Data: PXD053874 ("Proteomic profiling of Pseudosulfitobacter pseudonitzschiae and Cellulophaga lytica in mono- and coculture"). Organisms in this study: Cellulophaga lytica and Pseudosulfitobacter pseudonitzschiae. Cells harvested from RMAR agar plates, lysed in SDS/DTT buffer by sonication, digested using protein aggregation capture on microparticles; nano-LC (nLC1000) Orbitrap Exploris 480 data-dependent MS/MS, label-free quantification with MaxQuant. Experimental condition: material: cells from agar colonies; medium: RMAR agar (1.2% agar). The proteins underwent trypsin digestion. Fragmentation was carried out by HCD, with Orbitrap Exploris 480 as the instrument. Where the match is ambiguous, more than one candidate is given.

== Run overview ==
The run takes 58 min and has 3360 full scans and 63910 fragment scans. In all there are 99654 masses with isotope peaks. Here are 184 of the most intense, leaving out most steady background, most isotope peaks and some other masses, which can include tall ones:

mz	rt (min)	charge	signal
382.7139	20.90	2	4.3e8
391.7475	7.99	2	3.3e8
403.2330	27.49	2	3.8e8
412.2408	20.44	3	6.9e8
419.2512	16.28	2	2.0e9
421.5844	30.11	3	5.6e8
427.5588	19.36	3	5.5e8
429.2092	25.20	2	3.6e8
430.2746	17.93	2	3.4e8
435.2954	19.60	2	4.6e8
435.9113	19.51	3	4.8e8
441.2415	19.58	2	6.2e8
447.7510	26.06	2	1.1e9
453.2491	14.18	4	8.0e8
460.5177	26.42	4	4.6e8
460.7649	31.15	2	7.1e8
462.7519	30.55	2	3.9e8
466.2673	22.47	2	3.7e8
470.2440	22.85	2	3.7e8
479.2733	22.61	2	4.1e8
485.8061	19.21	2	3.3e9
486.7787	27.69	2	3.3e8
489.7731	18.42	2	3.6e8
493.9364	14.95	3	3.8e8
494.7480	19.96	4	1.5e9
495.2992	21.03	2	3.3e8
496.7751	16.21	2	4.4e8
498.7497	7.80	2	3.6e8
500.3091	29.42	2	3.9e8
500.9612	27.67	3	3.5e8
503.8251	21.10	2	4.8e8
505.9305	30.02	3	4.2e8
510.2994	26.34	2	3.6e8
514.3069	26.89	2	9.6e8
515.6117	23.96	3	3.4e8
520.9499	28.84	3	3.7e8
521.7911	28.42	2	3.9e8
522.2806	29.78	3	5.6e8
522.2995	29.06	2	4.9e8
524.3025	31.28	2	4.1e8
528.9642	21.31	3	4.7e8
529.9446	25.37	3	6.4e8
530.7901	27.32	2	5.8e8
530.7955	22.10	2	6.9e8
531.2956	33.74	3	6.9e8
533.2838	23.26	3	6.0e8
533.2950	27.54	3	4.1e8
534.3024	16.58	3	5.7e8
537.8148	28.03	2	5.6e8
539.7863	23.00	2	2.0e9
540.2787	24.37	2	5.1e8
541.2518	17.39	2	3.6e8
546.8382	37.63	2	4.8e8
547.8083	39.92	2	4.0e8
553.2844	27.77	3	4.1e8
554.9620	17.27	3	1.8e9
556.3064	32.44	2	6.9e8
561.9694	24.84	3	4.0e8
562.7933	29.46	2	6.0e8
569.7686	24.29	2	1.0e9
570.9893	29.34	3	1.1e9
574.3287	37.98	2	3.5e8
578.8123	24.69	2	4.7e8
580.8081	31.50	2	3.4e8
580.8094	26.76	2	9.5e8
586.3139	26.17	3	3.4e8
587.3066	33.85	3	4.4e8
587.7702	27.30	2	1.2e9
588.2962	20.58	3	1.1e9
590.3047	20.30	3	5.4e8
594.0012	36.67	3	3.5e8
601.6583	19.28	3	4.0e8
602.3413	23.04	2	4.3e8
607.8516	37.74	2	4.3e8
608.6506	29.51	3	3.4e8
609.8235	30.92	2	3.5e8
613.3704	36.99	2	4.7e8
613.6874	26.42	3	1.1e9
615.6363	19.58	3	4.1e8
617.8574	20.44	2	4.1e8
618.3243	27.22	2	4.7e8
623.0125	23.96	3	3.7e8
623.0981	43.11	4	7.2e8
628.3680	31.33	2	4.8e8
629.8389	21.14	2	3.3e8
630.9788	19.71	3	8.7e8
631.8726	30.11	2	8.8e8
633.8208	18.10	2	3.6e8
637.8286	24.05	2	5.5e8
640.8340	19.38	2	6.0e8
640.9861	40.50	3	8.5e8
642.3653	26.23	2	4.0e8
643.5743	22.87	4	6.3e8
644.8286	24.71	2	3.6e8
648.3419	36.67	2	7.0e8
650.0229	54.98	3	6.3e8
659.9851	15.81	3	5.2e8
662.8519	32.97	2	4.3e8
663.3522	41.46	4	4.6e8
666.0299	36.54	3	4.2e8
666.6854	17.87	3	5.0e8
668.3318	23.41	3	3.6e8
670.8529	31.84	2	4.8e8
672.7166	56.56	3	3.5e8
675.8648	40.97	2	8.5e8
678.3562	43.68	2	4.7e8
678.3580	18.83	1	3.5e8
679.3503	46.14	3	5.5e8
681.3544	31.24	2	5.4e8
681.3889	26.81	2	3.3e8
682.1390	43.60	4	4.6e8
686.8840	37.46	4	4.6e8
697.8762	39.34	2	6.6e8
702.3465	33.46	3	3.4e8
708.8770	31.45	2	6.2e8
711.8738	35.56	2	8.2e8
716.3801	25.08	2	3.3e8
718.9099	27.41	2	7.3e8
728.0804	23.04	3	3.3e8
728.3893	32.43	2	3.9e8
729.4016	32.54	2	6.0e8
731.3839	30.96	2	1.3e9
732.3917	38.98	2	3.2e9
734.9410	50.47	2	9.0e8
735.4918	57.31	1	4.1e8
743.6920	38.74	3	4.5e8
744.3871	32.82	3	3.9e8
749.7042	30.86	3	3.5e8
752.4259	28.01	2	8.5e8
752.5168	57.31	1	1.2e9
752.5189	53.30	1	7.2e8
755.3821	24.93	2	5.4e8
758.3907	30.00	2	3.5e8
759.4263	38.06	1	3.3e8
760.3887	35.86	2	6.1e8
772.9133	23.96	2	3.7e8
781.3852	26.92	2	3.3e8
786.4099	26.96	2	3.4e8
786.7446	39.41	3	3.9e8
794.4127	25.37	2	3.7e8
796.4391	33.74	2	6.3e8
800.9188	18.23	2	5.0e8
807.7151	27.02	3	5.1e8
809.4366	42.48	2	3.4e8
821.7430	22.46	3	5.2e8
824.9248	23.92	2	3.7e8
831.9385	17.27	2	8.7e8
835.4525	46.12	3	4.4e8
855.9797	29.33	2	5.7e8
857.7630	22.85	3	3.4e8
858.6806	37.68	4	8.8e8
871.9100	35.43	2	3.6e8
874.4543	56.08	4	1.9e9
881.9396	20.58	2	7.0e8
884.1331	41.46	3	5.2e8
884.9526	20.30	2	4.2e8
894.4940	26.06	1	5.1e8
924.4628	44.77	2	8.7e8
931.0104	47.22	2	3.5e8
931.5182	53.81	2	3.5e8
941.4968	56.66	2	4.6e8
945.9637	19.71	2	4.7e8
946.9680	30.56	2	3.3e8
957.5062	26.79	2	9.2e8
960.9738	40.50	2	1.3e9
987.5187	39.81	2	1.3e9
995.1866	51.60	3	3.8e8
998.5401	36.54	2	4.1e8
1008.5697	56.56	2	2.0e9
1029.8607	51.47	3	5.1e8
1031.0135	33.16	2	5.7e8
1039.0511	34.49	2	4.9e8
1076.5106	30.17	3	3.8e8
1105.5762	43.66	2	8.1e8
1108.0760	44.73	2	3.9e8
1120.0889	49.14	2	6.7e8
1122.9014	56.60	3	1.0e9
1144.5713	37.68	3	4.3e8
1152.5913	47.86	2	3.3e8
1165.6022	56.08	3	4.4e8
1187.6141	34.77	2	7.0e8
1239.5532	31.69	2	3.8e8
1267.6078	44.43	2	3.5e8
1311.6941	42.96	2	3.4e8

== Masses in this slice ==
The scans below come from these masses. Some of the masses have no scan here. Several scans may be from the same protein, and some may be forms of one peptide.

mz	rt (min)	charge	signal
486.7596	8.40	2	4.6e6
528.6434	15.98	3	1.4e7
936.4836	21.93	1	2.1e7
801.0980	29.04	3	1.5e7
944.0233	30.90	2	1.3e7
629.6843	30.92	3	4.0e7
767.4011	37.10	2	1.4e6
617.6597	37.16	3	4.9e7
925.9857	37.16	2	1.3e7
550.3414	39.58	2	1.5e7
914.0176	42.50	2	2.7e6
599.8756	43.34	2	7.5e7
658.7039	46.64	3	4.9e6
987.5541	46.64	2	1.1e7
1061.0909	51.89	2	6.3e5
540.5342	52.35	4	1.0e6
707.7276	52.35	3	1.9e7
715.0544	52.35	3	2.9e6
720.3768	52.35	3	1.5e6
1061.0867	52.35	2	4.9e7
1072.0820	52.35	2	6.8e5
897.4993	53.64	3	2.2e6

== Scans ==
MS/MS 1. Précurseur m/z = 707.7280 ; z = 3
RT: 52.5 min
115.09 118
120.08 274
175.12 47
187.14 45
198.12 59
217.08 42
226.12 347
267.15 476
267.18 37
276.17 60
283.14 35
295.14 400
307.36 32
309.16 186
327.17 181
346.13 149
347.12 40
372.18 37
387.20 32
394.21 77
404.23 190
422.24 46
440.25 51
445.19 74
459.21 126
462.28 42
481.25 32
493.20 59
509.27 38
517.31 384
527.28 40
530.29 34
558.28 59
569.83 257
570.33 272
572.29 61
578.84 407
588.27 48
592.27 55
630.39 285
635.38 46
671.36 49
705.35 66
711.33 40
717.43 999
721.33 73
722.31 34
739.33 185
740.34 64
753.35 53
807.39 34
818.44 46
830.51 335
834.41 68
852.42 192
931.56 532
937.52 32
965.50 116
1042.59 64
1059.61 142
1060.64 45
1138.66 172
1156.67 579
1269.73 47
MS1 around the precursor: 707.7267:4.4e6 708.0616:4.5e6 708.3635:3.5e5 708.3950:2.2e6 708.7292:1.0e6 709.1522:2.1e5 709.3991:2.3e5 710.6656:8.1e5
Fragment annotation: y1 +R (175.12); y2 +T (276.17); y3 +Q (404.23); y4 +L (517.31); y5 +L (630.39); y6 +S (717.43); y7 +L (830.51); y8 +T (931.56); y9 +Q (1059.61); y10 +P (1156.67); y10^2 (578.84); y11 +L (1269.73); y11^2 (635.38); b2 +FF (295.14); b3 +V (394.21); b4 +S (481.25); b6 +EE (739.33); b7 +I (852.42); b8 +L (965.50); y3-NH3 (387.20); y9-NH3 (1042.59); y10-H2O (1138.66); y10-H2O^2 (569.83); y10-NH3^2 (570.33); b6-H2O (721.33); b7-H2O (834.41); a2 (267.15); a6 (711.33); internal PQ-CO (198.12); internal SE (217.08); internal PQ (226.12); internal PQT-H2O (309.16); internal PQT (327.17); internal SEE (346.13); internal EEI (372.18); internal LPQT (440.25); internal VSEE (445.19); internal SEEI (459.21); internal PQTLS (527.28); imm(F) (120.08)
Ranked matches:
- FFVSEEILPQTLSLLQTR - very high

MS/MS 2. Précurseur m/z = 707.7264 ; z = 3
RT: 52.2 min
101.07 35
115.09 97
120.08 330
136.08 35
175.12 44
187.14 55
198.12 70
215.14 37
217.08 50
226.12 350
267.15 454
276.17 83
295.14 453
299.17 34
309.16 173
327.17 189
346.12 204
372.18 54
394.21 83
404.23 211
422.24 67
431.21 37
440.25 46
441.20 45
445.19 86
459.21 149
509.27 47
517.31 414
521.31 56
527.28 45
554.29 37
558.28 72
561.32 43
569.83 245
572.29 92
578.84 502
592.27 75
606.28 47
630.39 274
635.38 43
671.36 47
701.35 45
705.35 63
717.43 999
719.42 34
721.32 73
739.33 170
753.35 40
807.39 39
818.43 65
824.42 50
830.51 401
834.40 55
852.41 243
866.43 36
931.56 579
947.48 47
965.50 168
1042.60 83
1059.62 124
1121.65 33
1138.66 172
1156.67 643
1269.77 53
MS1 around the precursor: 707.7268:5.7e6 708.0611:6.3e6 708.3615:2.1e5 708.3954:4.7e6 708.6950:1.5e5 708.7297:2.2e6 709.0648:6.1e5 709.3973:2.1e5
Same precursor as scan 1 and at about the same time. The peaks in common include that scan's y5, y6, y7, y8, y9, y10, y10^2 and y11^2.
Fragment annotation: y1 +R (175.12); y2 +T (276.17); y3 +Q (404.23); y4 +L (517.31); y5 +L (630.39); y6 +S (717.43); y7 +L (830.51); y8 +T (931.56); y9 +Q (1059.62); y10 +P (1156.67); y10^2 (578.84); y11^2 +L (635.38); b2 +FF (295.14); b6 (739.33); b7 +I (852.41); b8 +L (965.50); y9-NH3 (1042.60); y9-H2O^2 (521.31); y10-H2O (1138.66); y10-H2O^2 (569.83); b6-H2O (721.32); b7-H2O (834.40); b8-H2O (947.48); a2 (267.15); a7 (824.42); internal TL-CO (187.14); internal PQ-CO (198.12); internal TL (215.14); internal SE (217.08); internal PQ (226.12); internal PQT-H2O (309.16); internal PQT (327.17); internal SEE (346.12); internal EEI (372.18); internal LPQT (440.25); internal VSEE (445.19); internal SEEI (459.21); internal PQTLS (527.28); imm(Q) (101.07); imm(F) (120.08)
Ranked matches:
- FFVSEEILPQTLSLLQTR - very high

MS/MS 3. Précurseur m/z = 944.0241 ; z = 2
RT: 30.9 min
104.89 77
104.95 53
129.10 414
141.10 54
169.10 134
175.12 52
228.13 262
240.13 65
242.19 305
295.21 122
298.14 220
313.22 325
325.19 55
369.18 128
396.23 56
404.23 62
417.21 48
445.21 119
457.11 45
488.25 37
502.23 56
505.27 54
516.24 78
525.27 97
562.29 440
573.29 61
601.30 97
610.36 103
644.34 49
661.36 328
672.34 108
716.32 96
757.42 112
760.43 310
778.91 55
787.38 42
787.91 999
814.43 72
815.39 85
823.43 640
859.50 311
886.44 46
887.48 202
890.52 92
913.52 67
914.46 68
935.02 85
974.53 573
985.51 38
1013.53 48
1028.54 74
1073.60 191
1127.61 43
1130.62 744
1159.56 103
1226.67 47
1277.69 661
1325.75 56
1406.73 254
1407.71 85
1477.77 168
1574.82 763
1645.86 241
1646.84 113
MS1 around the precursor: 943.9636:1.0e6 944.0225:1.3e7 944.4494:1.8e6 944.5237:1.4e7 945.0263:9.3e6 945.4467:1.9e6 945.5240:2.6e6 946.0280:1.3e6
Fragment annotation: y1 +R (175.12); y3 +TQ (404.23); y4 +T (505.27); y5 +G (562.29); y6 +V (661.36); y7 +V (760.43); y8 +V (859.50); y9 +D (974.53); y10 +V (1073.60); y11 +G (1130.62); y12 +F (1277.69); y13 +E (1406.73); y14 +A (1477.77); y15 +P (1574.82); y15^2 (787.91); y16 +A (1645.86); y16^2 (823.43); y17^2 +K (887.48); b2 +LK (242.19); b3 +A (313.22); b6 +PAE (610.36); b7 +F (757.42); b9 +GV (913.52); b10 +D (1028.54); b11 +V (1127.61); b12 +V (1226.67); b13 +V (1325.75); y4-NH3 (488.25); y6-NH3 (644.34); y15-H2O^2 (778.91); b3-H2O (295.21); parent-H2O^2 (935.02); internal AP-CO (141.10); internal AP (169.10); internal APA (240.13); internal PAE (298.14); internal APAE (369.18); internal PAEF (445.21); internal PAEFG (502.23); internal PAEFGV (601.30)
Ranked matches:
- LKAPAEFGVDVVVGTTQR - very high

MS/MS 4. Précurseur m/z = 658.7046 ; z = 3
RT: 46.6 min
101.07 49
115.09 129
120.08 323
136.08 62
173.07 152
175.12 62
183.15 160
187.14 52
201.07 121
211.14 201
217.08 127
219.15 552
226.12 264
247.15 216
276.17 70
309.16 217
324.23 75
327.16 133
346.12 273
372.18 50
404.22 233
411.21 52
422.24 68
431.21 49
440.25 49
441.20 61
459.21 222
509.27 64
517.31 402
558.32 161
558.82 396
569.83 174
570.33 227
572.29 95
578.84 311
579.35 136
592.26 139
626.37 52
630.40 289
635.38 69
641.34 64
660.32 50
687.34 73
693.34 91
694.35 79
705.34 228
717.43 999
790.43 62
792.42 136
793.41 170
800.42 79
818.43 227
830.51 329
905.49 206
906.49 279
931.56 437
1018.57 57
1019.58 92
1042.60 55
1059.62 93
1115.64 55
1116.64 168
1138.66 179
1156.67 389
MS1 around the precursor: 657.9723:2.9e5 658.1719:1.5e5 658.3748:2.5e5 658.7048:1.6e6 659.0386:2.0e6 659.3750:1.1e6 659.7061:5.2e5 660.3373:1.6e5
Relative to scan 2, this peptide measures about 147.07 Da lighter. Shared peaks include that scan's y5, y6, y7, y8, y9, y10, y10^2 and y11^2. Shifted by that mass: that scan's b6 to 592.26 (b5 here), b7 to 705.34 (b6 here), b8 to 818.43 (b7 here).
Fragment annotation: y1 +R (175.12); y2 +T (276.17); y3 +Q (404.22); y4 +L (517.31); y5 +L (630.40); y6 +S (717.43); y7 +L (830.51); y8 +T (931.56); y9 +Q (1059.62); y10 +P (1156.67); y10^2 (578.84); y11^2 +L (635.38); b2 +FV (247.15); b5 +SEE (592.26); b6 +I (705.34); b7 +L (818.43); y9-NH3 (1042.60); y10-H2O (1138.66); y10-H2O^2 (569.83); y10-NH3^2 (570.33); y11-H2O^2 (626.37); y16-NH3^2 (905.49); b6-H2O (687.34); b7-H2O (800.42); a2 (219.15); a7 (790.43); internal LP-CO (183.15); internal LP (211.14); internal SE (217.08); internal PQ (226.12); internal PQT-H2O (309.16); internal ILP (324.23); internal PQT (327.16); internal SEE (346.12); internal EEI (372.18); internal LPQT (440.25); internal SEEI (459.21); imm(Q) (101.07); imm(F) (120.08)
Ranked matches:
- FVSEEILPQTLSLLQTR - very high

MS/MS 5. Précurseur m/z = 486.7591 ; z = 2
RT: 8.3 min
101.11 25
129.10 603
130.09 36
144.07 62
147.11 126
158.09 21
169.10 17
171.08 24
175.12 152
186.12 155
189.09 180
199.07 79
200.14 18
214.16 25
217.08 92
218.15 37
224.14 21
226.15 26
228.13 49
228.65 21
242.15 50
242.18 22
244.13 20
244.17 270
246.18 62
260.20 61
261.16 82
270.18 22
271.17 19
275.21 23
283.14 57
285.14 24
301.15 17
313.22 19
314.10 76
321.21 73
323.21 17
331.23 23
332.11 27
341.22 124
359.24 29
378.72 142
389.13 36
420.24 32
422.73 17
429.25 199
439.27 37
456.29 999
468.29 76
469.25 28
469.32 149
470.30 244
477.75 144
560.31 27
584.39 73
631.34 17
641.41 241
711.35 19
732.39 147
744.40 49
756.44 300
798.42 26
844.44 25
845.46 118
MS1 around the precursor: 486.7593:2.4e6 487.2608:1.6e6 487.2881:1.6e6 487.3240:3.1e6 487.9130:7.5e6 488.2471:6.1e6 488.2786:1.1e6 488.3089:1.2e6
Fragment annotation: y1 +R (175.12); y3 +AL (359.24); y4 +P (456.29); y4^2 (228.65); y5 +K (584.39); y6 +G (641.41); y6^2 (321.21); y7 +D (756.44); y7^2 (378.72); y8^2 +T (429.25); b2 +DT (217.08); b3 +D (332.11); b4 +G (389.13); y1-NH3 (158.09); y2-NH3 (271.17); y4-NH3 (439.27); y8-H2O^2 (420.24); b2-H2O (199.07); b3-H2O (314.10); a2 (189.09); parent-H2O^2 (477.75); internal PA (169.10); internal GK (186.12); internal KP (226.15); internal DGK (301.15); imm(K) (101.11)
Ranked matches:
- DTDGKPALR - very high

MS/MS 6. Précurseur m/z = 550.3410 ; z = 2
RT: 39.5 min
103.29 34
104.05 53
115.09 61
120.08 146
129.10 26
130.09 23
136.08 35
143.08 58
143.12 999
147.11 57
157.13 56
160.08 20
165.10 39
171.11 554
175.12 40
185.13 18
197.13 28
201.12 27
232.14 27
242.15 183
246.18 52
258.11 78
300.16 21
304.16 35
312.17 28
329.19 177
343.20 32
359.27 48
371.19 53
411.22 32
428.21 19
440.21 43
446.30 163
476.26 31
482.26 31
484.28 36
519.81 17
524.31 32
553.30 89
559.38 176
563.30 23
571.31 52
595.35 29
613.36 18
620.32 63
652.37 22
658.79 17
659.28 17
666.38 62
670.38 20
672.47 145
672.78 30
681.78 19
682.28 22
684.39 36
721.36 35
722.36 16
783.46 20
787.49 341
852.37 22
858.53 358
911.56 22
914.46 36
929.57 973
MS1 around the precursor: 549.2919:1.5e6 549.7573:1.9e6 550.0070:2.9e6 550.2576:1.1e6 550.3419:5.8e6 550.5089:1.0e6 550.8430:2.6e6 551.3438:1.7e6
Fragment annotation: y1 +K (147.11); y2 +V (246.18); y3 +L (359.27); y4 +S (446.30); y5 +L (559.38); y6 +I (672.47); y7 +D (787.49); y8 +A (858.53); y9 +A (929.57); b2 +AV (171.11); b3 +A (242.15); b5 +AD (428.21); y1-H2O (129.10); y1-NH3 (130.09); y9-H2O (911.56); a2 (143.12); internal AA-CO (115.09); internal AA (143.08); internal LS (201.12); internal AAD (258.11); internal ADI (300.16); internal AADI (371.19)
Ranked matches:
- AVAADILSLVK - very high

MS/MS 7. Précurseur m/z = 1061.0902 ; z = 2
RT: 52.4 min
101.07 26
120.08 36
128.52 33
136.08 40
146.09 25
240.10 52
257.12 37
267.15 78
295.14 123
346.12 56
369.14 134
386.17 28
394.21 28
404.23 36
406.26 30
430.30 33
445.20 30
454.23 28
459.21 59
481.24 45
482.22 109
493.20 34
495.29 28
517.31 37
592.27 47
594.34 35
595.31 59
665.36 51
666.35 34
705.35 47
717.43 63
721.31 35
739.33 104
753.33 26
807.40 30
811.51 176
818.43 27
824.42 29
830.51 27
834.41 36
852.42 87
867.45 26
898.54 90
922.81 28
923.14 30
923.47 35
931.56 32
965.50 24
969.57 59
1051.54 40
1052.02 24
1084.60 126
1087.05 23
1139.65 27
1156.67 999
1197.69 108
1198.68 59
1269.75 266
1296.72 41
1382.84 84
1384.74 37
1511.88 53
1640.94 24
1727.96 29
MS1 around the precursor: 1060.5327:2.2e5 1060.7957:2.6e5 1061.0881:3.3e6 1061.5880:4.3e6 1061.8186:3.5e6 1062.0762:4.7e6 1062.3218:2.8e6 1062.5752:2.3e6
Same neutral mass as scan 1, in a different charge state and at about the same time. Recurring here: that scan's b8, y3, y4, y6, y7, y8, y10 and y11.
Fragment annotation: y3 +QTR (404.23); y4 +L (517.31); y6 +SL (717.43); y7 +L (830.51); y8 +T (931.56); y10 +PQ (1156.67); y11 +L (1269.75); y12 +I (1382.84); y13 +E (1511.88); y14 +E (1640.94); y15 +S (1727.96); b2 +FF (295.14); b3 +V (394.21); b4 +S (481.24); b6 +EE (739.33); b7 +I (852.42); b8 +L (965.50); y10-NH3 (1139.65); b5-H2O (592.27); b6-H2O (721.31); b7-H2O (834.41); a2 (267.15); a7 (824.42); internal SEE (346.12); internal VSEE (445.20); internal SEEI (459.21); imm(Q) (101.07); imm(F) (120.08)
Ranked matches:
- FFVSEEILPQTLSLLQTR - very high

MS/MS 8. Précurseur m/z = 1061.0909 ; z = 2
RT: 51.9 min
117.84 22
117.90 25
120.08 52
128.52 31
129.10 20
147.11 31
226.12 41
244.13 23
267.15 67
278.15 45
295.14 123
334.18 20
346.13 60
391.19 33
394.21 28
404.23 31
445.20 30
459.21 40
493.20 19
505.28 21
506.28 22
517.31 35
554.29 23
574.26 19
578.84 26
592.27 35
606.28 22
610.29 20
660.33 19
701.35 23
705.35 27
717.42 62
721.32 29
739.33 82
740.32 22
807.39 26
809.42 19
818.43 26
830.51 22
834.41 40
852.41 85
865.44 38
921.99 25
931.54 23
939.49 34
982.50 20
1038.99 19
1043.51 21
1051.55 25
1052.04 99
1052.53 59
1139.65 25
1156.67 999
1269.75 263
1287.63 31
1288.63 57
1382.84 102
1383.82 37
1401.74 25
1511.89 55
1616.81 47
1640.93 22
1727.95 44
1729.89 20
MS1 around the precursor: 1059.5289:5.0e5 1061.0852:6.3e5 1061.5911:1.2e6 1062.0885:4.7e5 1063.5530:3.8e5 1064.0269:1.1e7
The same precursor as scan 7. Shared peaks include scan 7's y6, y7, y10, y11, y12, y13, y14 and y15.
Fragment annotation: y3 +QTR (404.23); y4 +L (517.31); y6 +SL (717.42); y7 +L (830.51); y10 +PQT (1156.67); y10^2 (578.84); y11 +L (1269.75); y12 +I (1382.84); y13 +E (1511.89); y14 +E (1640.93); y15 +S (1727.95); b2 +FF (295.14); b3 +V (394.21); b5 +SE (610.29); b6 +E (739.33); b7 +I (852.41); y10-NH3 (1139.65); b6-H2O (721.32); b7-H2O (834.41); a2 (267.15); internal PQ (226.12); internal FVS (334.18); internal SEE (346.13); internal SEEI (459.21); imm(F) (120.08)
Ranked matches:
- FFVSEEILPQTLSLLQTR - very high

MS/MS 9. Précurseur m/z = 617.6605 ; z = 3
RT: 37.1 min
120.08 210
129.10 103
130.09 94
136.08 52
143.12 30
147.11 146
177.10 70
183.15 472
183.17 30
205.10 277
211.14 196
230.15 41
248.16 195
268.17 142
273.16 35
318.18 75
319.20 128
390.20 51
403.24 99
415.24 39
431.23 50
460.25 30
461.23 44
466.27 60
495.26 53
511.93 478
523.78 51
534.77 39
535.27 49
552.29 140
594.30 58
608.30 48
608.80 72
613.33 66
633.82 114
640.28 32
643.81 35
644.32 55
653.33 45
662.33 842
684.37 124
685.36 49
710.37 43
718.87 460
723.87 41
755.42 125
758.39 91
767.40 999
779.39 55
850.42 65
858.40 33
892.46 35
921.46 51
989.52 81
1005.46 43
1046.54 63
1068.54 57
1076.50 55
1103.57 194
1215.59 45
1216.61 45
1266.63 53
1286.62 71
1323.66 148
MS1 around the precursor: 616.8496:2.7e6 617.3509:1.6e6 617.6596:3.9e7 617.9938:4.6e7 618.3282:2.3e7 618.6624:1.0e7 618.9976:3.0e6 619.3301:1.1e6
Fragment annotation: y1 +K (147.11); y2 +T (248.16); y3 +A (319.20); y4 +F (466.27); y5 +F (613.33); y6 +A (684.37); y7 +A (755.42); y8 +H (892.46); y9 +P (989.52); y9^2 (495.26); y10 +G (1046.54); y10^2 (523.78); y11 +G (1103.57); y11^2 (552.29); y12 +Y (1266.63); y12^2 (633.82); y13 +G (1323.66); y13^2 (662.33); y14^2 +L (718.87); y15^2 +P (767.40); y15^3 (511.93); b2 +FG (205.10); b3 +I (318.18); b4 +P (415.24); y1-H2O (129.10); y1-NH3 (130.09); y2-H2O (230.15); y13-H2O^2 (653.33); y15-H2O^2 (758.39); a2 (177.10); internal IP-CO (183.15); internal IP (211.14); internal GIP (268.17); internal PLGY (431.23); imm(F) (120.08); imm(Y) (136.08)
Ranked matches:
- FGIPLGYGGPHAAFFATK - very high

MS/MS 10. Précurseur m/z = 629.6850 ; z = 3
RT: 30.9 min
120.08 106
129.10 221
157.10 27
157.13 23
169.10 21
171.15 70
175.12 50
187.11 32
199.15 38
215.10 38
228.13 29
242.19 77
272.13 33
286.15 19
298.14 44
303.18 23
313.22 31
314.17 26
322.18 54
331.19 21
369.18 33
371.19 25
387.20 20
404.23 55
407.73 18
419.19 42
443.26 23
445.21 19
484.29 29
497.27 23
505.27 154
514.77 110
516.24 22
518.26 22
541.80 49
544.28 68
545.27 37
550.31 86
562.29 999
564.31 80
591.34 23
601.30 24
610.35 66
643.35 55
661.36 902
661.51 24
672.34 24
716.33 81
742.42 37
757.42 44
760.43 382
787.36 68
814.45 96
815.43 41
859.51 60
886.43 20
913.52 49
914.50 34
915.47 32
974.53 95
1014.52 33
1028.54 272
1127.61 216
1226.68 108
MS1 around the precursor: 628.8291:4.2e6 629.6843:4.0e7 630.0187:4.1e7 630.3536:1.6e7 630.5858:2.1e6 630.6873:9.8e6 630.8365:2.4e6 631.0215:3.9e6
The same neutral mass as scan 3, in a different charge state and at about the same time. Shared peaks include that scan's y1, y3, y4, y5, y6, y7, y8 and y9.
Fragment annotation: y1 +R (175.12); y2 +Q (303.18); y3 +T (404.23); y4 +T (505.27); y5 +G (562.29); y6 +V (661.36); y6^2 (331.19); y7 +V (760.43); y8 +V (859.51); y9 +D (974.53); b2 +LK (242.19); b3 +A (313.22); b6 +PAE (610.35); b7 +F (757.42); b8 +G (814.45); b8^2 (407.73); b9 +V (913.52); b10 +D (1028.54); b10^2 (514.77); b11 +V (1127.61); b11^2 (564.31); b12 +V (1226.68); y2-NH3 (286.15); y3-NH3 (387.20); y5-H2O (544.28); y5-NH3 (545.27); y6-H2O (643.35); y6-H2O^2 (322.18); internal GV-CO (129.10); internal GV (157.10); internal AP (169.10); internal VV-CO (171.15); internal VD-CO (187.11); internal VV (199.15); internal VD (215.10); internal GVD (272.13); internal PAE (298.14); internal VDV (314.17); internal APAE (369.18); internal GVDV (371.19); internal FGVD (419.19); internal PAEF (445.21); internal PAEFGV (601.30); imm(F) (120.08)
Ranked matches:
- LKAPAEFGVDVVVGTTQR - very high

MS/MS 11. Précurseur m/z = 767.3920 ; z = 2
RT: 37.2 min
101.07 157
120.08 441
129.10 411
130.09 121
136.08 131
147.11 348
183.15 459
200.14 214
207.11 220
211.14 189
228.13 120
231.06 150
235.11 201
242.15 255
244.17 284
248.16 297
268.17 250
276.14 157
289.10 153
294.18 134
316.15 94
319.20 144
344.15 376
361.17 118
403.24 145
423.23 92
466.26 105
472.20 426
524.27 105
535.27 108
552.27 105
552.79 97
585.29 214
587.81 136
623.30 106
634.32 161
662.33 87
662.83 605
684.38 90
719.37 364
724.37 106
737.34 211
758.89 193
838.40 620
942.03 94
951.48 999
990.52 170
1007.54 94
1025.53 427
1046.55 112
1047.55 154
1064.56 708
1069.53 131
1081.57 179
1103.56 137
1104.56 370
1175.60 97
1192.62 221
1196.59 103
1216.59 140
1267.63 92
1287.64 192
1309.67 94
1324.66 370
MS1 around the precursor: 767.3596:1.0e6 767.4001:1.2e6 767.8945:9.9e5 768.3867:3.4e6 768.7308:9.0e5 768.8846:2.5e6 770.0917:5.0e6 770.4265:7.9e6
Against scan 9, the neutral mass is about 317.19 Da lighter. Recurring here: that scan's y1, y2, y3, y4, y6, y10, y11 and y13^2.
Fragment annotation: y1 +K (147.11); y2 +T (248.16); y3 +A (319.20); y4 +F (466.26); y6 +AF (684.38); y10 (1046.55); y11 +G (1103.56); y13^2 +GY (662.33); b2 +PL (211.14); b3 +G (268.17); y1-H2O (129.10); y1-NH3 (130.09); a2 (183.15); imm(F) (120.08); imm(Y) (136.08)
Ranked matches:
- PLGYGGPHAAFFATK - high

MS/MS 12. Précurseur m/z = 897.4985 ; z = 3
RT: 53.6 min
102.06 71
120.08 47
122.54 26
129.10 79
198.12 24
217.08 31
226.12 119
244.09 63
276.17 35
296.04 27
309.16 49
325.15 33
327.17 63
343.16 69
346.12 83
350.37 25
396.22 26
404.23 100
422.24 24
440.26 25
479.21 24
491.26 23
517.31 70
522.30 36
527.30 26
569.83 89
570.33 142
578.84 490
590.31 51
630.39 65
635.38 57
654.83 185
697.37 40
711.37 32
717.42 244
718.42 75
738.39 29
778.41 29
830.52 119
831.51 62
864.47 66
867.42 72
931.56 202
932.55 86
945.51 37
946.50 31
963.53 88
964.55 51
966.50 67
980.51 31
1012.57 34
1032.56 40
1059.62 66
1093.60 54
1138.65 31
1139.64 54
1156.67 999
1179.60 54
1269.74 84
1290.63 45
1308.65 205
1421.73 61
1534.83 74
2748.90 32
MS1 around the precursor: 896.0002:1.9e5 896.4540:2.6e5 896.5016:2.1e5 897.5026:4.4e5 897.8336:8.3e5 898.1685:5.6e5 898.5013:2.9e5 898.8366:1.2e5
Compared with scan 8, this peptide measures about 569.31 Da heavier. The peaks in common include scan 8's y3, y4, y6, y7, y10, y10^2 and y11. Shifted by that mass: that scan's b2 to 864.47 (b7 here), b3 to 963.53 (b8 here), b5 to 1179.60 (b10 here), b6 to 1308.65 (b11 here), b7 to 1421.73 (b12 here).
Fragment annotation: y2 +TR (276.17); y3 +Q (404.23); y4 +L (517.31); y5 +L (630.39); y6 +S (717.42); y7 +L (830.52); y8 +T (931.56); y9 +Q (1059.62); y10 +P (1156.67); y10^2 (578.84); y11 +L (1269.74); y11^2 (635.38); b2 +EN (244.09); b3 +V (343.16); b5 +VK (570.33); b7 +FF (864.47); b8 +V (963.53); b10 +SE (1179.60); b10^2 (590.31); b11 +E (1308.65); b11^2 (654.83); b12 +I (1421.73); b12^2 (711.37); b13 +L (1534.83); y10-H2O (1138.65); y10-NH3 (1139.64); y10-H2O^2 (569.83); b3-H2O (325.15); b8-H2O (945.51); b8-NH3 (946.50); b9-H2O (1032.56); b11-H2O (1290.63); a1 (102.06); internal PQ-CO (198.12); internal SE (217.08); internal PQ (226.12); internal PQT-H2O (309.16); internal PQT (327.17); internal SEE (346.12); imm(F) (120.08)
Ranked matches:
- ENVVKFFVSEEILPQTLSLLQTR - very high

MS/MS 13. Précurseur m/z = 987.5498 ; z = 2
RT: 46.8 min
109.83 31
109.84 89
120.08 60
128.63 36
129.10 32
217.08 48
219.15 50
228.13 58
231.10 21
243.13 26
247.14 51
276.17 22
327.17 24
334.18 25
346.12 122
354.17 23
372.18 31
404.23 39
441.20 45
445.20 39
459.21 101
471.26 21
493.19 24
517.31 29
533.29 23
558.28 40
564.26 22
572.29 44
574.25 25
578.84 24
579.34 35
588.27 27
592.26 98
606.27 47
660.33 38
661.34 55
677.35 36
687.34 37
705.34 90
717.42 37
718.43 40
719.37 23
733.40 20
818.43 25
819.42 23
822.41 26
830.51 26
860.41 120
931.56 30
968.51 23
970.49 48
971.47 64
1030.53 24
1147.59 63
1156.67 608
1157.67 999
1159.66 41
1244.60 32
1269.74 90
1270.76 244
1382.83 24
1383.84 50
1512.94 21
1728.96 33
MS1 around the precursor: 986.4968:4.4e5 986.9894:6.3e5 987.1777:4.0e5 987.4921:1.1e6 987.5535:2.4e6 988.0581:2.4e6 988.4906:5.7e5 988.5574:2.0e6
The same neutral mass as scan 4, at another charge and at about the same time. Shared peaks include scan 4's y2, y3, y4, y6, y7, y8, y10 and y10^2.
Fragment annotation: y2 +TR (276.17); y3 +Q (404.23); y4 +L (517.31); y6 +SL (717.42); y7 +L (830.51); y8 +T (931.56); y10 +PQ (1156.67); y10^2 (578.84); y11 +L (1269.74); y12 +I (1382.83); b2 +FV (247.14); b3 +S (334.18); b5 +EE (592.26); b6 +I (705.34); b7 +L (818.43); b5-H2O (574.25); b6-H2O (687.34); a2 (219.15); a6 (677.35); internal PQT (327.17); internal SEE (346.12); internal EEI-H2O (354.17); internal EEI (372.18); internal SEEI (459.21); imm(F) (120.08)
Ranked matches:
- FVSEEILPQTLSLLQTR - very high

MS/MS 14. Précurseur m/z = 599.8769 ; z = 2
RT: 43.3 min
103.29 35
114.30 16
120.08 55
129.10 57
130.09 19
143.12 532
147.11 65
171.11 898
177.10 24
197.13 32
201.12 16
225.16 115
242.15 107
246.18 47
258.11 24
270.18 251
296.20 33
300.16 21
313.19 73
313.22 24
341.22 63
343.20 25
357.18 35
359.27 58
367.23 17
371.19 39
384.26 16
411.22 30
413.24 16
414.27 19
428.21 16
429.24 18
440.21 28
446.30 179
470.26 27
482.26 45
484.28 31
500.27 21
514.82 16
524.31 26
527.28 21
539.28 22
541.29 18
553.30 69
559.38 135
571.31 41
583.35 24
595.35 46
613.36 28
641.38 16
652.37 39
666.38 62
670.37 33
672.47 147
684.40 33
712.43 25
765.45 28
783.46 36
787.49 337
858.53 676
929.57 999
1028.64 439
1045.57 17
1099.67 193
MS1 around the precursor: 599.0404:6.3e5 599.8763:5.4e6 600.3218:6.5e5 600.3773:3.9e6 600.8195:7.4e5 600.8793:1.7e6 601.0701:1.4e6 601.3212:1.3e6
Compared with scan 6, this peptide measures about 99.07 Da heavier. Recurring here: scan 6's y2, y3, y4, y5, y6, y7, y8 and y9. Shifted by that mass: that scan's b2 to 270.18 (b3 here), b3 to 341.22 (b4 here), b5 to 527.28 (b6 here).
Fragment annotation: y1 +K (147.11); y2 +V (246.18); y3 +L (359.27); y4 +S (446.30); y5 +L (559.38); y6 +I (672.47); y7 +D (787.49); y8 +A (858.53); y9 +A (929.57); y10 +V (1028.64); y10^2 (514.82); y11 +A (1099.67); b2 +VA (171.11); b3 +V (270.18); b4 +A (341.22); b6 +AD (527.28); y1-H2O (129.10); y1-NH3 (130.09); a2 (143.12); a4 (313.22); internal LS (201.12); internal AVA (242.15); internal AAD (258.11); internal ADI (300.16); internal AVAA (313.19); internal VAAD (357.18); internal AADI (371.19); internal ADIL (413.24); internal DILS (429.24)
Ranked matches:
- VAVAADILSLVK - very high

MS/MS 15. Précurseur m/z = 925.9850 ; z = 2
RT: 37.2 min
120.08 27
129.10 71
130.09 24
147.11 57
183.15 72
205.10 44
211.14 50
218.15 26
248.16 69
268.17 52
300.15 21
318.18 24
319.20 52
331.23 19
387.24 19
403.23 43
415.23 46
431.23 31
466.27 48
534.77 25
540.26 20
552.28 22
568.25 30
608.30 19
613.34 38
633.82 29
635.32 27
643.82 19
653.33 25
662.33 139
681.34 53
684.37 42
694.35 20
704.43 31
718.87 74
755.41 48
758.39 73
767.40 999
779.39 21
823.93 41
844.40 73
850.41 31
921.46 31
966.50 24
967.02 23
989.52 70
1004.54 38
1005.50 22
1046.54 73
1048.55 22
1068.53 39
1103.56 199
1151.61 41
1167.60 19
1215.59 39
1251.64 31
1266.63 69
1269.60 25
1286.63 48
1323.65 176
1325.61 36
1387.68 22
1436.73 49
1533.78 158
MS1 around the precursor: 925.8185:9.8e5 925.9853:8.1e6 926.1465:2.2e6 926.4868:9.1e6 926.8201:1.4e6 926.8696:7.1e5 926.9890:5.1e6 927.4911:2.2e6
Same neutral mass as scan 9, in a different charge state and at about the same time. Shared peaks include that scan's y11, y11^2, y12, y12^2, y13, y13^2, y14^2 and y15^2.
Fragment annotation: y1 +K (147.11); y2 +T (248.16); y3 +A (319.20); y4 +F (466.27); y5 +F (613.34); y6 +A (684.37); y7 +A (755.41); y9 +PH (989.52); y10 +G (1046.54); y11 +G (1103.56); y11^2 (552.28); y12 +Y (1266.63); y12^2 (633.82); y13 +G (1323.65); y13^2 (662.33); y14 +L (1436.73); y14^2 (718.87); y15 +P (1533.78); y15^2 (767.40); y16^2 +I (823.93); b2 +FG (205.10); b3 +I (318.18); b4 +P (415.23); b12 (1167.60); y1-H2O (129.10); y1-NH3 (130.09); y15-H2O^2 (758.39); a4 (387.24); internal IP-CO (183.15); internal IP (211.14); internal GIP (268.17); internal PLGY (431.23); imm(F) (120.08)
Ranked matches:
- FGIPLGYGGPHAAFFATK - very high

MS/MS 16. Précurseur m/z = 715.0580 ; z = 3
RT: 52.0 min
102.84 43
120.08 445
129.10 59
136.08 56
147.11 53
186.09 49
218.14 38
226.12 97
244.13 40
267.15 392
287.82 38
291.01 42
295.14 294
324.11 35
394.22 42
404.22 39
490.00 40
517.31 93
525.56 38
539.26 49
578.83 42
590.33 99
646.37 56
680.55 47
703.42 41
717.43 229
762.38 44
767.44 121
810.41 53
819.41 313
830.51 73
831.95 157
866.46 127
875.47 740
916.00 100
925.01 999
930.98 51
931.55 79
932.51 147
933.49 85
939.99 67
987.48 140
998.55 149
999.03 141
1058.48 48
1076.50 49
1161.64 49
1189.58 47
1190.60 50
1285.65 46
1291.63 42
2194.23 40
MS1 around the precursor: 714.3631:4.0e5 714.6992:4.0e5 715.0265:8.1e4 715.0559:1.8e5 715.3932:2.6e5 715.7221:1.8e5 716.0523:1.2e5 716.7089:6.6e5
Against scan 8, the neutral mass is about 21.98 Da heavier. Recurring here: that scan's b2, b3, y3, y4, y6, y7 and y10^2.
Fragment annotation: y3 +QTR (404.22); y4 +L (517.31); y6 +SL (717.43); y7 +L (830.51); y8 +T (931.55); y10^2 +PQ (578.83); y13^2 +E[+21.9819]IL (767.44); y14^2 +E (831.95); y15^2 +S (875.47); y16^2 +V (925.01); y17^2 +F (998.55); b2 +FF (295.14); b3 +V (394.22); b8 (987.48); y15-H2O^2 (866.46); y16-H2O^2 (916.00); a2 (267.15); internal PQ (226.12); imm(F) (120.08)
Ranked matches:
- FFVSEEILPQTLSLLQTR + a sodium ion in place of a proton (+21.982 Da) (site open) - high

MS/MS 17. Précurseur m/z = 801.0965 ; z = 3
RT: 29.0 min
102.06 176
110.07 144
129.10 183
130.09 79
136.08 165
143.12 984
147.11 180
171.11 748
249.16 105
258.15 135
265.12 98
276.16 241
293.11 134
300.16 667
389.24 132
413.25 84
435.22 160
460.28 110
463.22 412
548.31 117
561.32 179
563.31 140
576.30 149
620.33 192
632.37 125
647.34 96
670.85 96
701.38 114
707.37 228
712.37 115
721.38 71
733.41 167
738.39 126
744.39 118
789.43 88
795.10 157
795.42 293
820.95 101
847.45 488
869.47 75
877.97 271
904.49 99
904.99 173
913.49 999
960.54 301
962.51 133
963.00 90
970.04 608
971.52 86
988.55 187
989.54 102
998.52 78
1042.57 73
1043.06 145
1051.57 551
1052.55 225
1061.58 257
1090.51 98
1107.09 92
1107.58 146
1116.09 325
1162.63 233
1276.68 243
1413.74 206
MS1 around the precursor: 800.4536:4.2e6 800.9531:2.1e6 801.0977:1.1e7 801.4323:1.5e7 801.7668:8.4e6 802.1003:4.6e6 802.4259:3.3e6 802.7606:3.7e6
Fragment annotation: y1 +K (147.11); y2 +E (276.16); y3 +I (389.24); y4 +A (460.28); y5 +T (561.32); y6 +A (632.37); y7 +T (733.41); y8 +N (847.45); y9 +I (960.54); y10 +T (1061.58); y11 +T (1162.63); y12 +N (1276.68); y13 +H (1413.74); y13^2 (707.37); y15^2 +KV (820.95); y16^2 +N (877.97); y17^2 +A (913.49); y18^2 +I (970.04); y19^2 +Y (1051.57); y19^3 (701.38); y20^2 +E (1116.09); y20^3 (744.39); b2 +GL (171.11); b3 +E (300.16); b4 +Y (463.22); b5 +I (576.30); b6 +A (647.34); b9 +NKV (988.55); b10^2 +H (563.31); b11^2 +N (620.33); b12^2 +T (670.85); b13^2 +T (721.38); y1-H2O (129.10); y1-NH3 (130.09); y2-H2O (258.15); y16-NH3^2 (869.47); y17-H2O^2 (904.49); y17-NH3^2 (904.99); y19-H2O^2 (1042.57); y19-NH3^2 (1043.06); y20-H2O^2 (1107.09); b13-H2O^2 (712.37); b18-NH3^2 (963.00); b19-NH3^2 (998.52); a2 (143.12); a4 (435.22); a5 (548.31); parent-H2O^3 (795.10); parent-NH3^3 (795.42); internal EY-CO (265.12); internal EY (293.11); internal ANKV (413.25); imm(E) (102.06); imm(H) (110.07); imm(Y) (136.08)
Ranked matches:
- GLEYIANKVHNTTINTATAIEK - very high

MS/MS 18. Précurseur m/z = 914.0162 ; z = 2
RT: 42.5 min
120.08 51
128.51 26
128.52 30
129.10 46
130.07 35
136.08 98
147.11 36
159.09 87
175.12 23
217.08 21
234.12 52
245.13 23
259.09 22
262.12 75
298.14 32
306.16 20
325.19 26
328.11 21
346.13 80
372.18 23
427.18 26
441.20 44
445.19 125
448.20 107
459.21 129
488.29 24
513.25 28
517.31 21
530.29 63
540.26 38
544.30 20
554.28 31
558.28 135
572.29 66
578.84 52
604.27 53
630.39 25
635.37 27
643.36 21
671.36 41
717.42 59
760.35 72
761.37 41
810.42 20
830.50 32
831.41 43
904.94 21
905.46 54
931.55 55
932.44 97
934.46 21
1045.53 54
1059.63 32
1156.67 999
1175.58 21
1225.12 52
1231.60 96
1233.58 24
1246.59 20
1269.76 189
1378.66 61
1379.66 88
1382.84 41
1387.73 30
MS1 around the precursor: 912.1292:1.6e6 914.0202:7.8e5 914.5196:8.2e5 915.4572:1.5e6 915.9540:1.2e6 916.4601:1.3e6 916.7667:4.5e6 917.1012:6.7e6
Relative to scan 13, this peptide measures about 147.07 Da lighter. The peaks in common include that scan's y4, y6, y7, y8, y10, y10^2, y11 and y12. Moved by the same mass: scan 13's b5 to 445.19 (b4 here), b6 to 558.28 (b5 here), b7 to 671.36 (b6 here).
Fragment annotation: y1 +R (175.12); y4 +LQT (517.31); y5 +L (630.39); y6 +S (717.42); y7 +L (830.50); y8 +T (931.55); y9 +Q (1059.63); y10 +P (1156.67); y10^2 (578.84); y11 +L (1269.76); y11^2 (635.37); y12 +I (1382.84); b4 (445.19); b5 +I (558.28); b6 +L (671.36); b3-H2O (298.14); b4-H2O (427.18); b5-H2O (540.26); a5 (530.29); a6 (643.36); internal SE (217.08); internal EE (259.09); internal SEE-H2O (328.11); internal SEE (346.13); internal SEEI (459.21)
Ranked matches:
- VSEEILPQTLSLLQTR - very high

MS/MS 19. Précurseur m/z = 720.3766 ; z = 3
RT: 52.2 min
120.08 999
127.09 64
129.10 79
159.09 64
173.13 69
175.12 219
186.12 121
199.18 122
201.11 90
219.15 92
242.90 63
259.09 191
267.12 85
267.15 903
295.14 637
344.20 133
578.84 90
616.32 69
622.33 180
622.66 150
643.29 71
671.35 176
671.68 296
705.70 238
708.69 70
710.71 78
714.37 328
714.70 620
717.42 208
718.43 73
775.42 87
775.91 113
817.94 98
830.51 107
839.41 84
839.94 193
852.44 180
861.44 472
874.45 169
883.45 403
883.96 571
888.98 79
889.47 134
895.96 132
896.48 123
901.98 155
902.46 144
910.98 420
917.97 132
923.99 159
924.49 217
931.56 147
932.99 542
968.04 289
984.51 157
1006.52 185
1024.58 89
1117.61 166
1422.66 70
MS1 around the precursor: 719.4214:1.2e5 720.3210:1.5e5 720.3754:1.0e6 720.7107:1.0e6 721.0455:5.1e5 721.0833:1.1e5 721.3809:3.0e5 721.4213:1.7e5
Against scan 8, this peptide measures about 37.94 Da heavier. Shared peaks include scan 8's b2, y6, y7 and y10^2.
Fragment annotation: y1 +R (175.12); y6 (717.42); y7 +L (830.51); y8 +T (931.56); y10^2 +PQ (578.84); y13^2 +E[+37.9469]IL (775.42); y14^2 +E (839.94); y15^2 +S (883.45); y16^2 +V (932.99); y16^3 (622.33); y17^2 +F (1006.52); y17^3 (671.35); b2 +FF (295.14); y15-H2O^2 (874.45); y16-H2O^2 (923.99); y16-NH3^2 (924.49); a2 (267.15); parent-H2O^3 (714.37); parent-NH3^3 (714.70); imm(F) (120.08); y17^3 13C (671.68); y15^2 13C (883.96)
Ranked matches:
- FFVSEEILPQTLSLLQTR with a calcium ion in place of two protons (+37.947 Da) (unlocalised) - high

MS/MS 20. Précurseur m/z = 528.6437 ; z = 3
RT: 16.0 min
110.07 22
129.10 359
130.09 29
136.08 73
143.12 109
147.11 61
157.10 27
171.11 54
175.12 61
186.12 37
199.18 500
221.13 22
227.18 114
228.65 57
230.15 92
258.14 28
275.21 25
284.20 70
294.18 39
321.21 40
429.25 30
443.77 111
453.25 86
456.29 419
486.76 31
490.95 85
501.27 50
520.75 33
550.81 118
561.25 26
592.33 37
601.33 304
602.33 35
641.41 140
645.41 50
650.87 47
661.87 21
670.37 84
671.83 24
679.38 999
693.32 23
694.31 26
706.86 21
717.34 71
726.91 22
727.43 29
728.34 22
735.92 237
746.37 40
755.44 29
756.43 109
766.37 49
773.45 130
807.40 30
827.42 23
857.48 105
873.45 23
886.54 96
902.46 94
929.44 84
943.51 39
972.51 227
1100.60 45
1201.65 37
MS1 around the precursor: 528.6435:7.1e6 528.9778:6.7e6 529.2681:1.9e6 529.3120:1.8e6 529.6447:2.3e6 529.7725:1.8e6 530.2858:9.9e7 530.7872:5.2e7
Relative to scan 5, this peptide measures about 611.41 Da heavier. The peaks in common include scan 5's y1, y4, y4^2, y6, y6^2, y7 and y8^2. Moved by the same mass: that scan's b3 to 943.51 (b9 here).
Fragment annotation: y1 +R (175.12); y4 +PAL (456.29); y4^2 (228.65); y6 +GK (641.41); y6^2 (321.21); y7 +D (756.43); y8 +T (857.48); y8^2 (429.25); y9 +D (972.51); y9^2 (486.76); y10 +K (1100.60); y10^2 (550.81); y11 +T (1201.65); y11^2 (601.33); y12^2 +V (650.87); y13^2 +G (679.38); y13^3 (453.25); y14^2 +I (735.92); y14^3 (490.95); b2 +II (227.18); b3 +G (284.20); b9 (943.51); y11-H2O^2 (592.33); y13-H2O^2 (670.37); y14-H2O^2 (726.91); a2 (199.18); internal GV-CO (129.10); internal IG-CO (143.12); internal GV (157.10); internal IG (171.11); internal GK (186.12); internal TK (230.15); internal GVT (258.14)
Ranked matches:
- IIGVTKDTDGKPALR - very high

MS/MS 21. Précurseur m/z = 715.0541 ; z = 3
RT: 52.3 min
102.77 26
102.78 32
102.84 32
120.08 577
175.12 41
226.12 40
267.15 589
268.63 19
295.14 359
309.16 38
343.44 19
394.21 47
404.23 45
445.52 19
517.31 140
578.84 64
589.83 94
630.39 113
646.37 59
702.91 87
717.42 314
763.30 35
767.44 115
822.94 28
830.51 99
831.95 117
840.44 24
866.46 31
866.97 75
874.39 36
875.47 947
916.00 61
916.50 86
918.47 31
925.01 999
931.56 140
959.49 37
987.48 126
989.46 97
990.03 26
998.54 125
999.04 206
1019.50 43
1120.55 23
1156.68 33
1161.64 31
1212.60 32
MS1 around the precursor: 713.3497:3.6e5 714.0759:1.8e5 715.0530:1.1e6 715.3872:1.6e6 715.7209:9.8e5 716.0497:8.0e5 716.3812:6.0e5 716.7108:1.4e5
Same precursor as scan 16 and at about the same time. The peaks in common include that scan's y7, y8, y10^2, y13^2, y14^2, y15^2, y16^2 and y17^2.
Fragment annotation: y1 +R (175.12); y3 +QT (404.23); y4 +L (517.31); y5 +L (630.39); y6 +S (717.42); y7 +L (830.51); y8 +T (931.56); y10 +PQ (1156.68); y10^2 (578.84); y13^2 +E[+21.9819]IL (767.44); y14^2 +E (831.95); y15^2 +S (875.47); y16^2 +V (925.01); y17^2 +F (998.54); b2 +FF (295.14); b3 +V (394.21); b7 (874.39); b8 +L (987.48); b10 +PQ (1212.60); y14-H2O^2 (822.94); y15-H2O^2 (866.46); y15-NH3^2 (866.97); y16-H2O^2 (916.00); y16-NH3^2 (916.50); y17-NH3^2 (990.03); a2 (267.15); a8 (959.49); internal PQ (226.12); imm(F) (120.08); y17^2 13C (999.04)
Ranked matches:
- FFVSEEILPQTLSLLQTR and a sodium ion in place of a proton (+21.982 Da), position not fixed by the fragments - high

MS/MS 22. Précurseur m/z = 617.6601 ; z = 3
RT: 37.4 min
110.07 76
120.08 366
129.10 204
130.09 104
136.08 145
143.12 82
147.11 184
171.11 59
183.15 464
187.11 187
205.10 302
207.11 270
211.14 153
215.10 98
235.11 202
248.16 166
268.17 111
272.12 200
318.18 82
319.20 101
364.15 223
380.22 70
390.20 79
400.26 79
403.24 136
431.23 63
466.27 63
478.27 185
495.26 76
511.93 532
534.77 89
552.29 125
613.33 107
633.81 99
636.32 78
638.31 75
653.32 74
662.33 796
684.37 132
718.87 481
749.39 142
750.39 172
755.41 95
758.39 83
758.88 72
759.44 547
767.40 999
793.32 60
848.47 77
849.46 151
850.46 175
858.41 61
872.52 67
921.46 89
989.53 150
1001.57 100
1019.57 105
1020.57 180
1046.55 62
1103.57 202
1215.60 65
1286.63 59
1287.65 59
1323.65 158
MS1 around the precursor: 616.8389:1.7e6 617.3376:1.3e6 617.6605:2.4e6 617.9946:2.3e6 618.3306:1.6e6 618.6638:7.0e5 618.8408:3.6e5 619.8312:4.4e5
The same precursor as scan 9 and at about the same time. The peaks in common include scan 9's y11, y11^2, y12^2, y13, y13^2, y14^2, y15^2 and y15^3.
Fragment annotation: y1 +K (147.11); y2 +T (248.16); y3 +A (319.20); y4 +F (466.27); y5 +F (613.33); y6 +A (684.37); y7 +A (755.41); y9^2 +PH (495.26); y10 +G (1046.55); y11 +G (1103.57); y11^2 (552.29); y12^2 +Y (633.81); y13 +G (1323.65); y13^2 (662.33); y14^2 +L (718.87); y15^2 +P (767.40); y15^3 (511.93); b2 +FG (205.10); b3 +I (318.18); y1-H2O (129.10); y1-NH3 (130.09); y13-H2O^2 (653.32); y15-H2O^2 (758.39); y15-NH3^2 (758.88); internal GI-CO (143.12); internal GI (171.11); internal IP-CO (183.15); internal IP (211.14); internal GIP (268.17); internal PLGY (431.23); imm(H) (110.07); imm(F) (120.08); imm(Y) (136.08)
Ranked matches:
- FGIPLGYGGPHAAFFATK - very high

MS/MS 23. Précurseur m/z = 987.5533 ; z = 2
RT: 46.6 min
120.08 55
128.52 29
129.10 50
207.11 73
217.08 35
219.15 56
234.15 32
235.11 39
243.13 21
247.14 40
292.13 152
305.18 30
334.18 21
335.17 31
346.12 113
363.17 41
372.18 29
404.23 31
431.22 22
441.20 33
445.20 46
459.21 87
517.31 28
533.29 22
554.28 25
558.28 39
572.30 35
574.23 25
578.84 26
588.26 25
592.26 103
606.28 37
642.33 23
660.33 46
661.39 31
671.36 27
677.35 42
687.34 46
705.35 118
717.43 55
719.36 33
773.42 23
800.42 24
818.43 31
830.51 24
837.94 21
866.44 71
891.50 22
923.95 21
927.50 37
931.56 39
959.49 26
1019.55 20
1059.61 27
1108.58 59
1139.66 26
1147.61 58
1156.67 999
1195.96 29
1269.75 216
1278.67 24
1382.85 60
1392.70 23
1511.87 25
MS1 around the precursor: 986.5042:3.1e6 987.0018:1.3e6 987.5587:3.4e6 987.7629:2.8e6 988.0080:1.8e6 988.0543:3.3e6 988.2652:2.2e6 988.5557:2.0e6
Same neutral mass as scan 4, at another charge and at about the same time. The peaks in common include that scan's y3, y4, y6, y7, y8, y9, y10 and y10^2.
Fragment annotation: y3 +QTR (404.23); y4 +L (517.31); y6 +SL (717.43); y7 +L (830.51); y8 +T (931.56); y9 +Q (1059.61); y10 +P (1156.67); y10^2 (578.84); y11 +L (1269.75); y12 +I (1382.85); y13 +E (1511.87); b2 +FV (247.14); b3 +S (334.18); b5 +EE (592.26); b6 +I (705.35); b7 +L (818.43); y10-NH3 (1139.66); b4-H2O (445.20); b6-H2O (687.34); b7-H2O (800.42); a2 (219.15); a6 (677.35); internal SE (217.08); internal EI (243.13); internal SEE (346.12); internal EEI (372.18); internal SEEI (459.21); imm(F) (120.08)
Ranked matches:
- FVSEEILPQTLSLLQTR - very high

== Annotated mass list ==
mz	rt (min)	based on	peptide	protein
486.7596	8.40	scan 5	DTDGKPALR	gcvP
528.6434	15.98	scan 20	IIGVTKDTDGKPALR	gcvP
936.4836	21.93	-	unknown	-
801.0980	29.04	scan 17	GLEYIANKVHNTTINTATAIEK	gcvP
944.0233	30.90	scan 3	LKAPAEFGVDVVVGTTQR	gcvP
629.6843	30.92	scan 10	LKAPAEFGVDVVVGTTQR	gcvP
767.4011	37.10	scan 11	PLGYGGPHAAFFATK	gcvP
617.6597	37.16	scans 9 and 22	FGIPLGYGGPHAAFFATK	gcvP
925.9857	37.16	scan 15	FGIPLGYGGPHAAFFATK	gcvP
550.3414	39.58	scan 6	AVAADILSLVK	gcvP
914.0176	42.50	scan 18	VSEEILPQTLSLLQTR	gcvP
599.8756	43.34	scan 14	VAVAADILSLVK	gcvP
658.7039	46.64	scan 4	FVSEEILPQTLSLLQTR	gcvP
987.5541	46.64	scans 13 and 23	FVSEEILPQTLSLLQTR	gcvP
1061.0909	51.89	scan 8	FFVSEEILPQTLSLLQTR	gcvP
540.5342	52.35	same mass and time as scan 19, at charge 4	FFVSEEILPQTLSLLQTR and a calcium ion in place of two protons (+37.947 Da), position not fixed by the fragments	gcvP
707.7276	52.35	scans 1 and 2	FFVSEEILPQTLSLLQTR	gcvP
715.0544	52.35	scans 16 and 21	FFVSEEILPQTLSLLQTR + a sodium ion in place of a proton (+21.982 Da) (site open)	gcvP
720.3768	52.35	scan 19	FFVSEEILPQTLSLLQTR, carrying a calcium ion in place of two protons (+37.947 Da) at an undetermined site	gcvP
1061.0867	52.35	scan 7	FFVSEEILPQTLSLLQTR	gcvP
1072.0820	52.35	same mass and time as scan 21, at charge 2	FFVSEEILPQTLSLLQTR, carrying a sodium ion in place of a proton (+21.982 Da) at an undetermined site	gcvP
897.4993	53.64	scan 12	ENVVKFFVSEEILPQTLSLLQTR	gcvP

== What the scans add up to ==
- Scans 1, 2, 3, 4, 5, 6, 7, 8, 9, 10, 11, 12, 13, 14, 15, 16, 17, 18, 19, 20, 21, 22 and 23: 12 peptides of Glycine dehydrogenase (decarboxylating) (gcvP, F0RED0). These scans cover residues 164-186, 239-286, 297-311 and 352-373 of its 950 residues.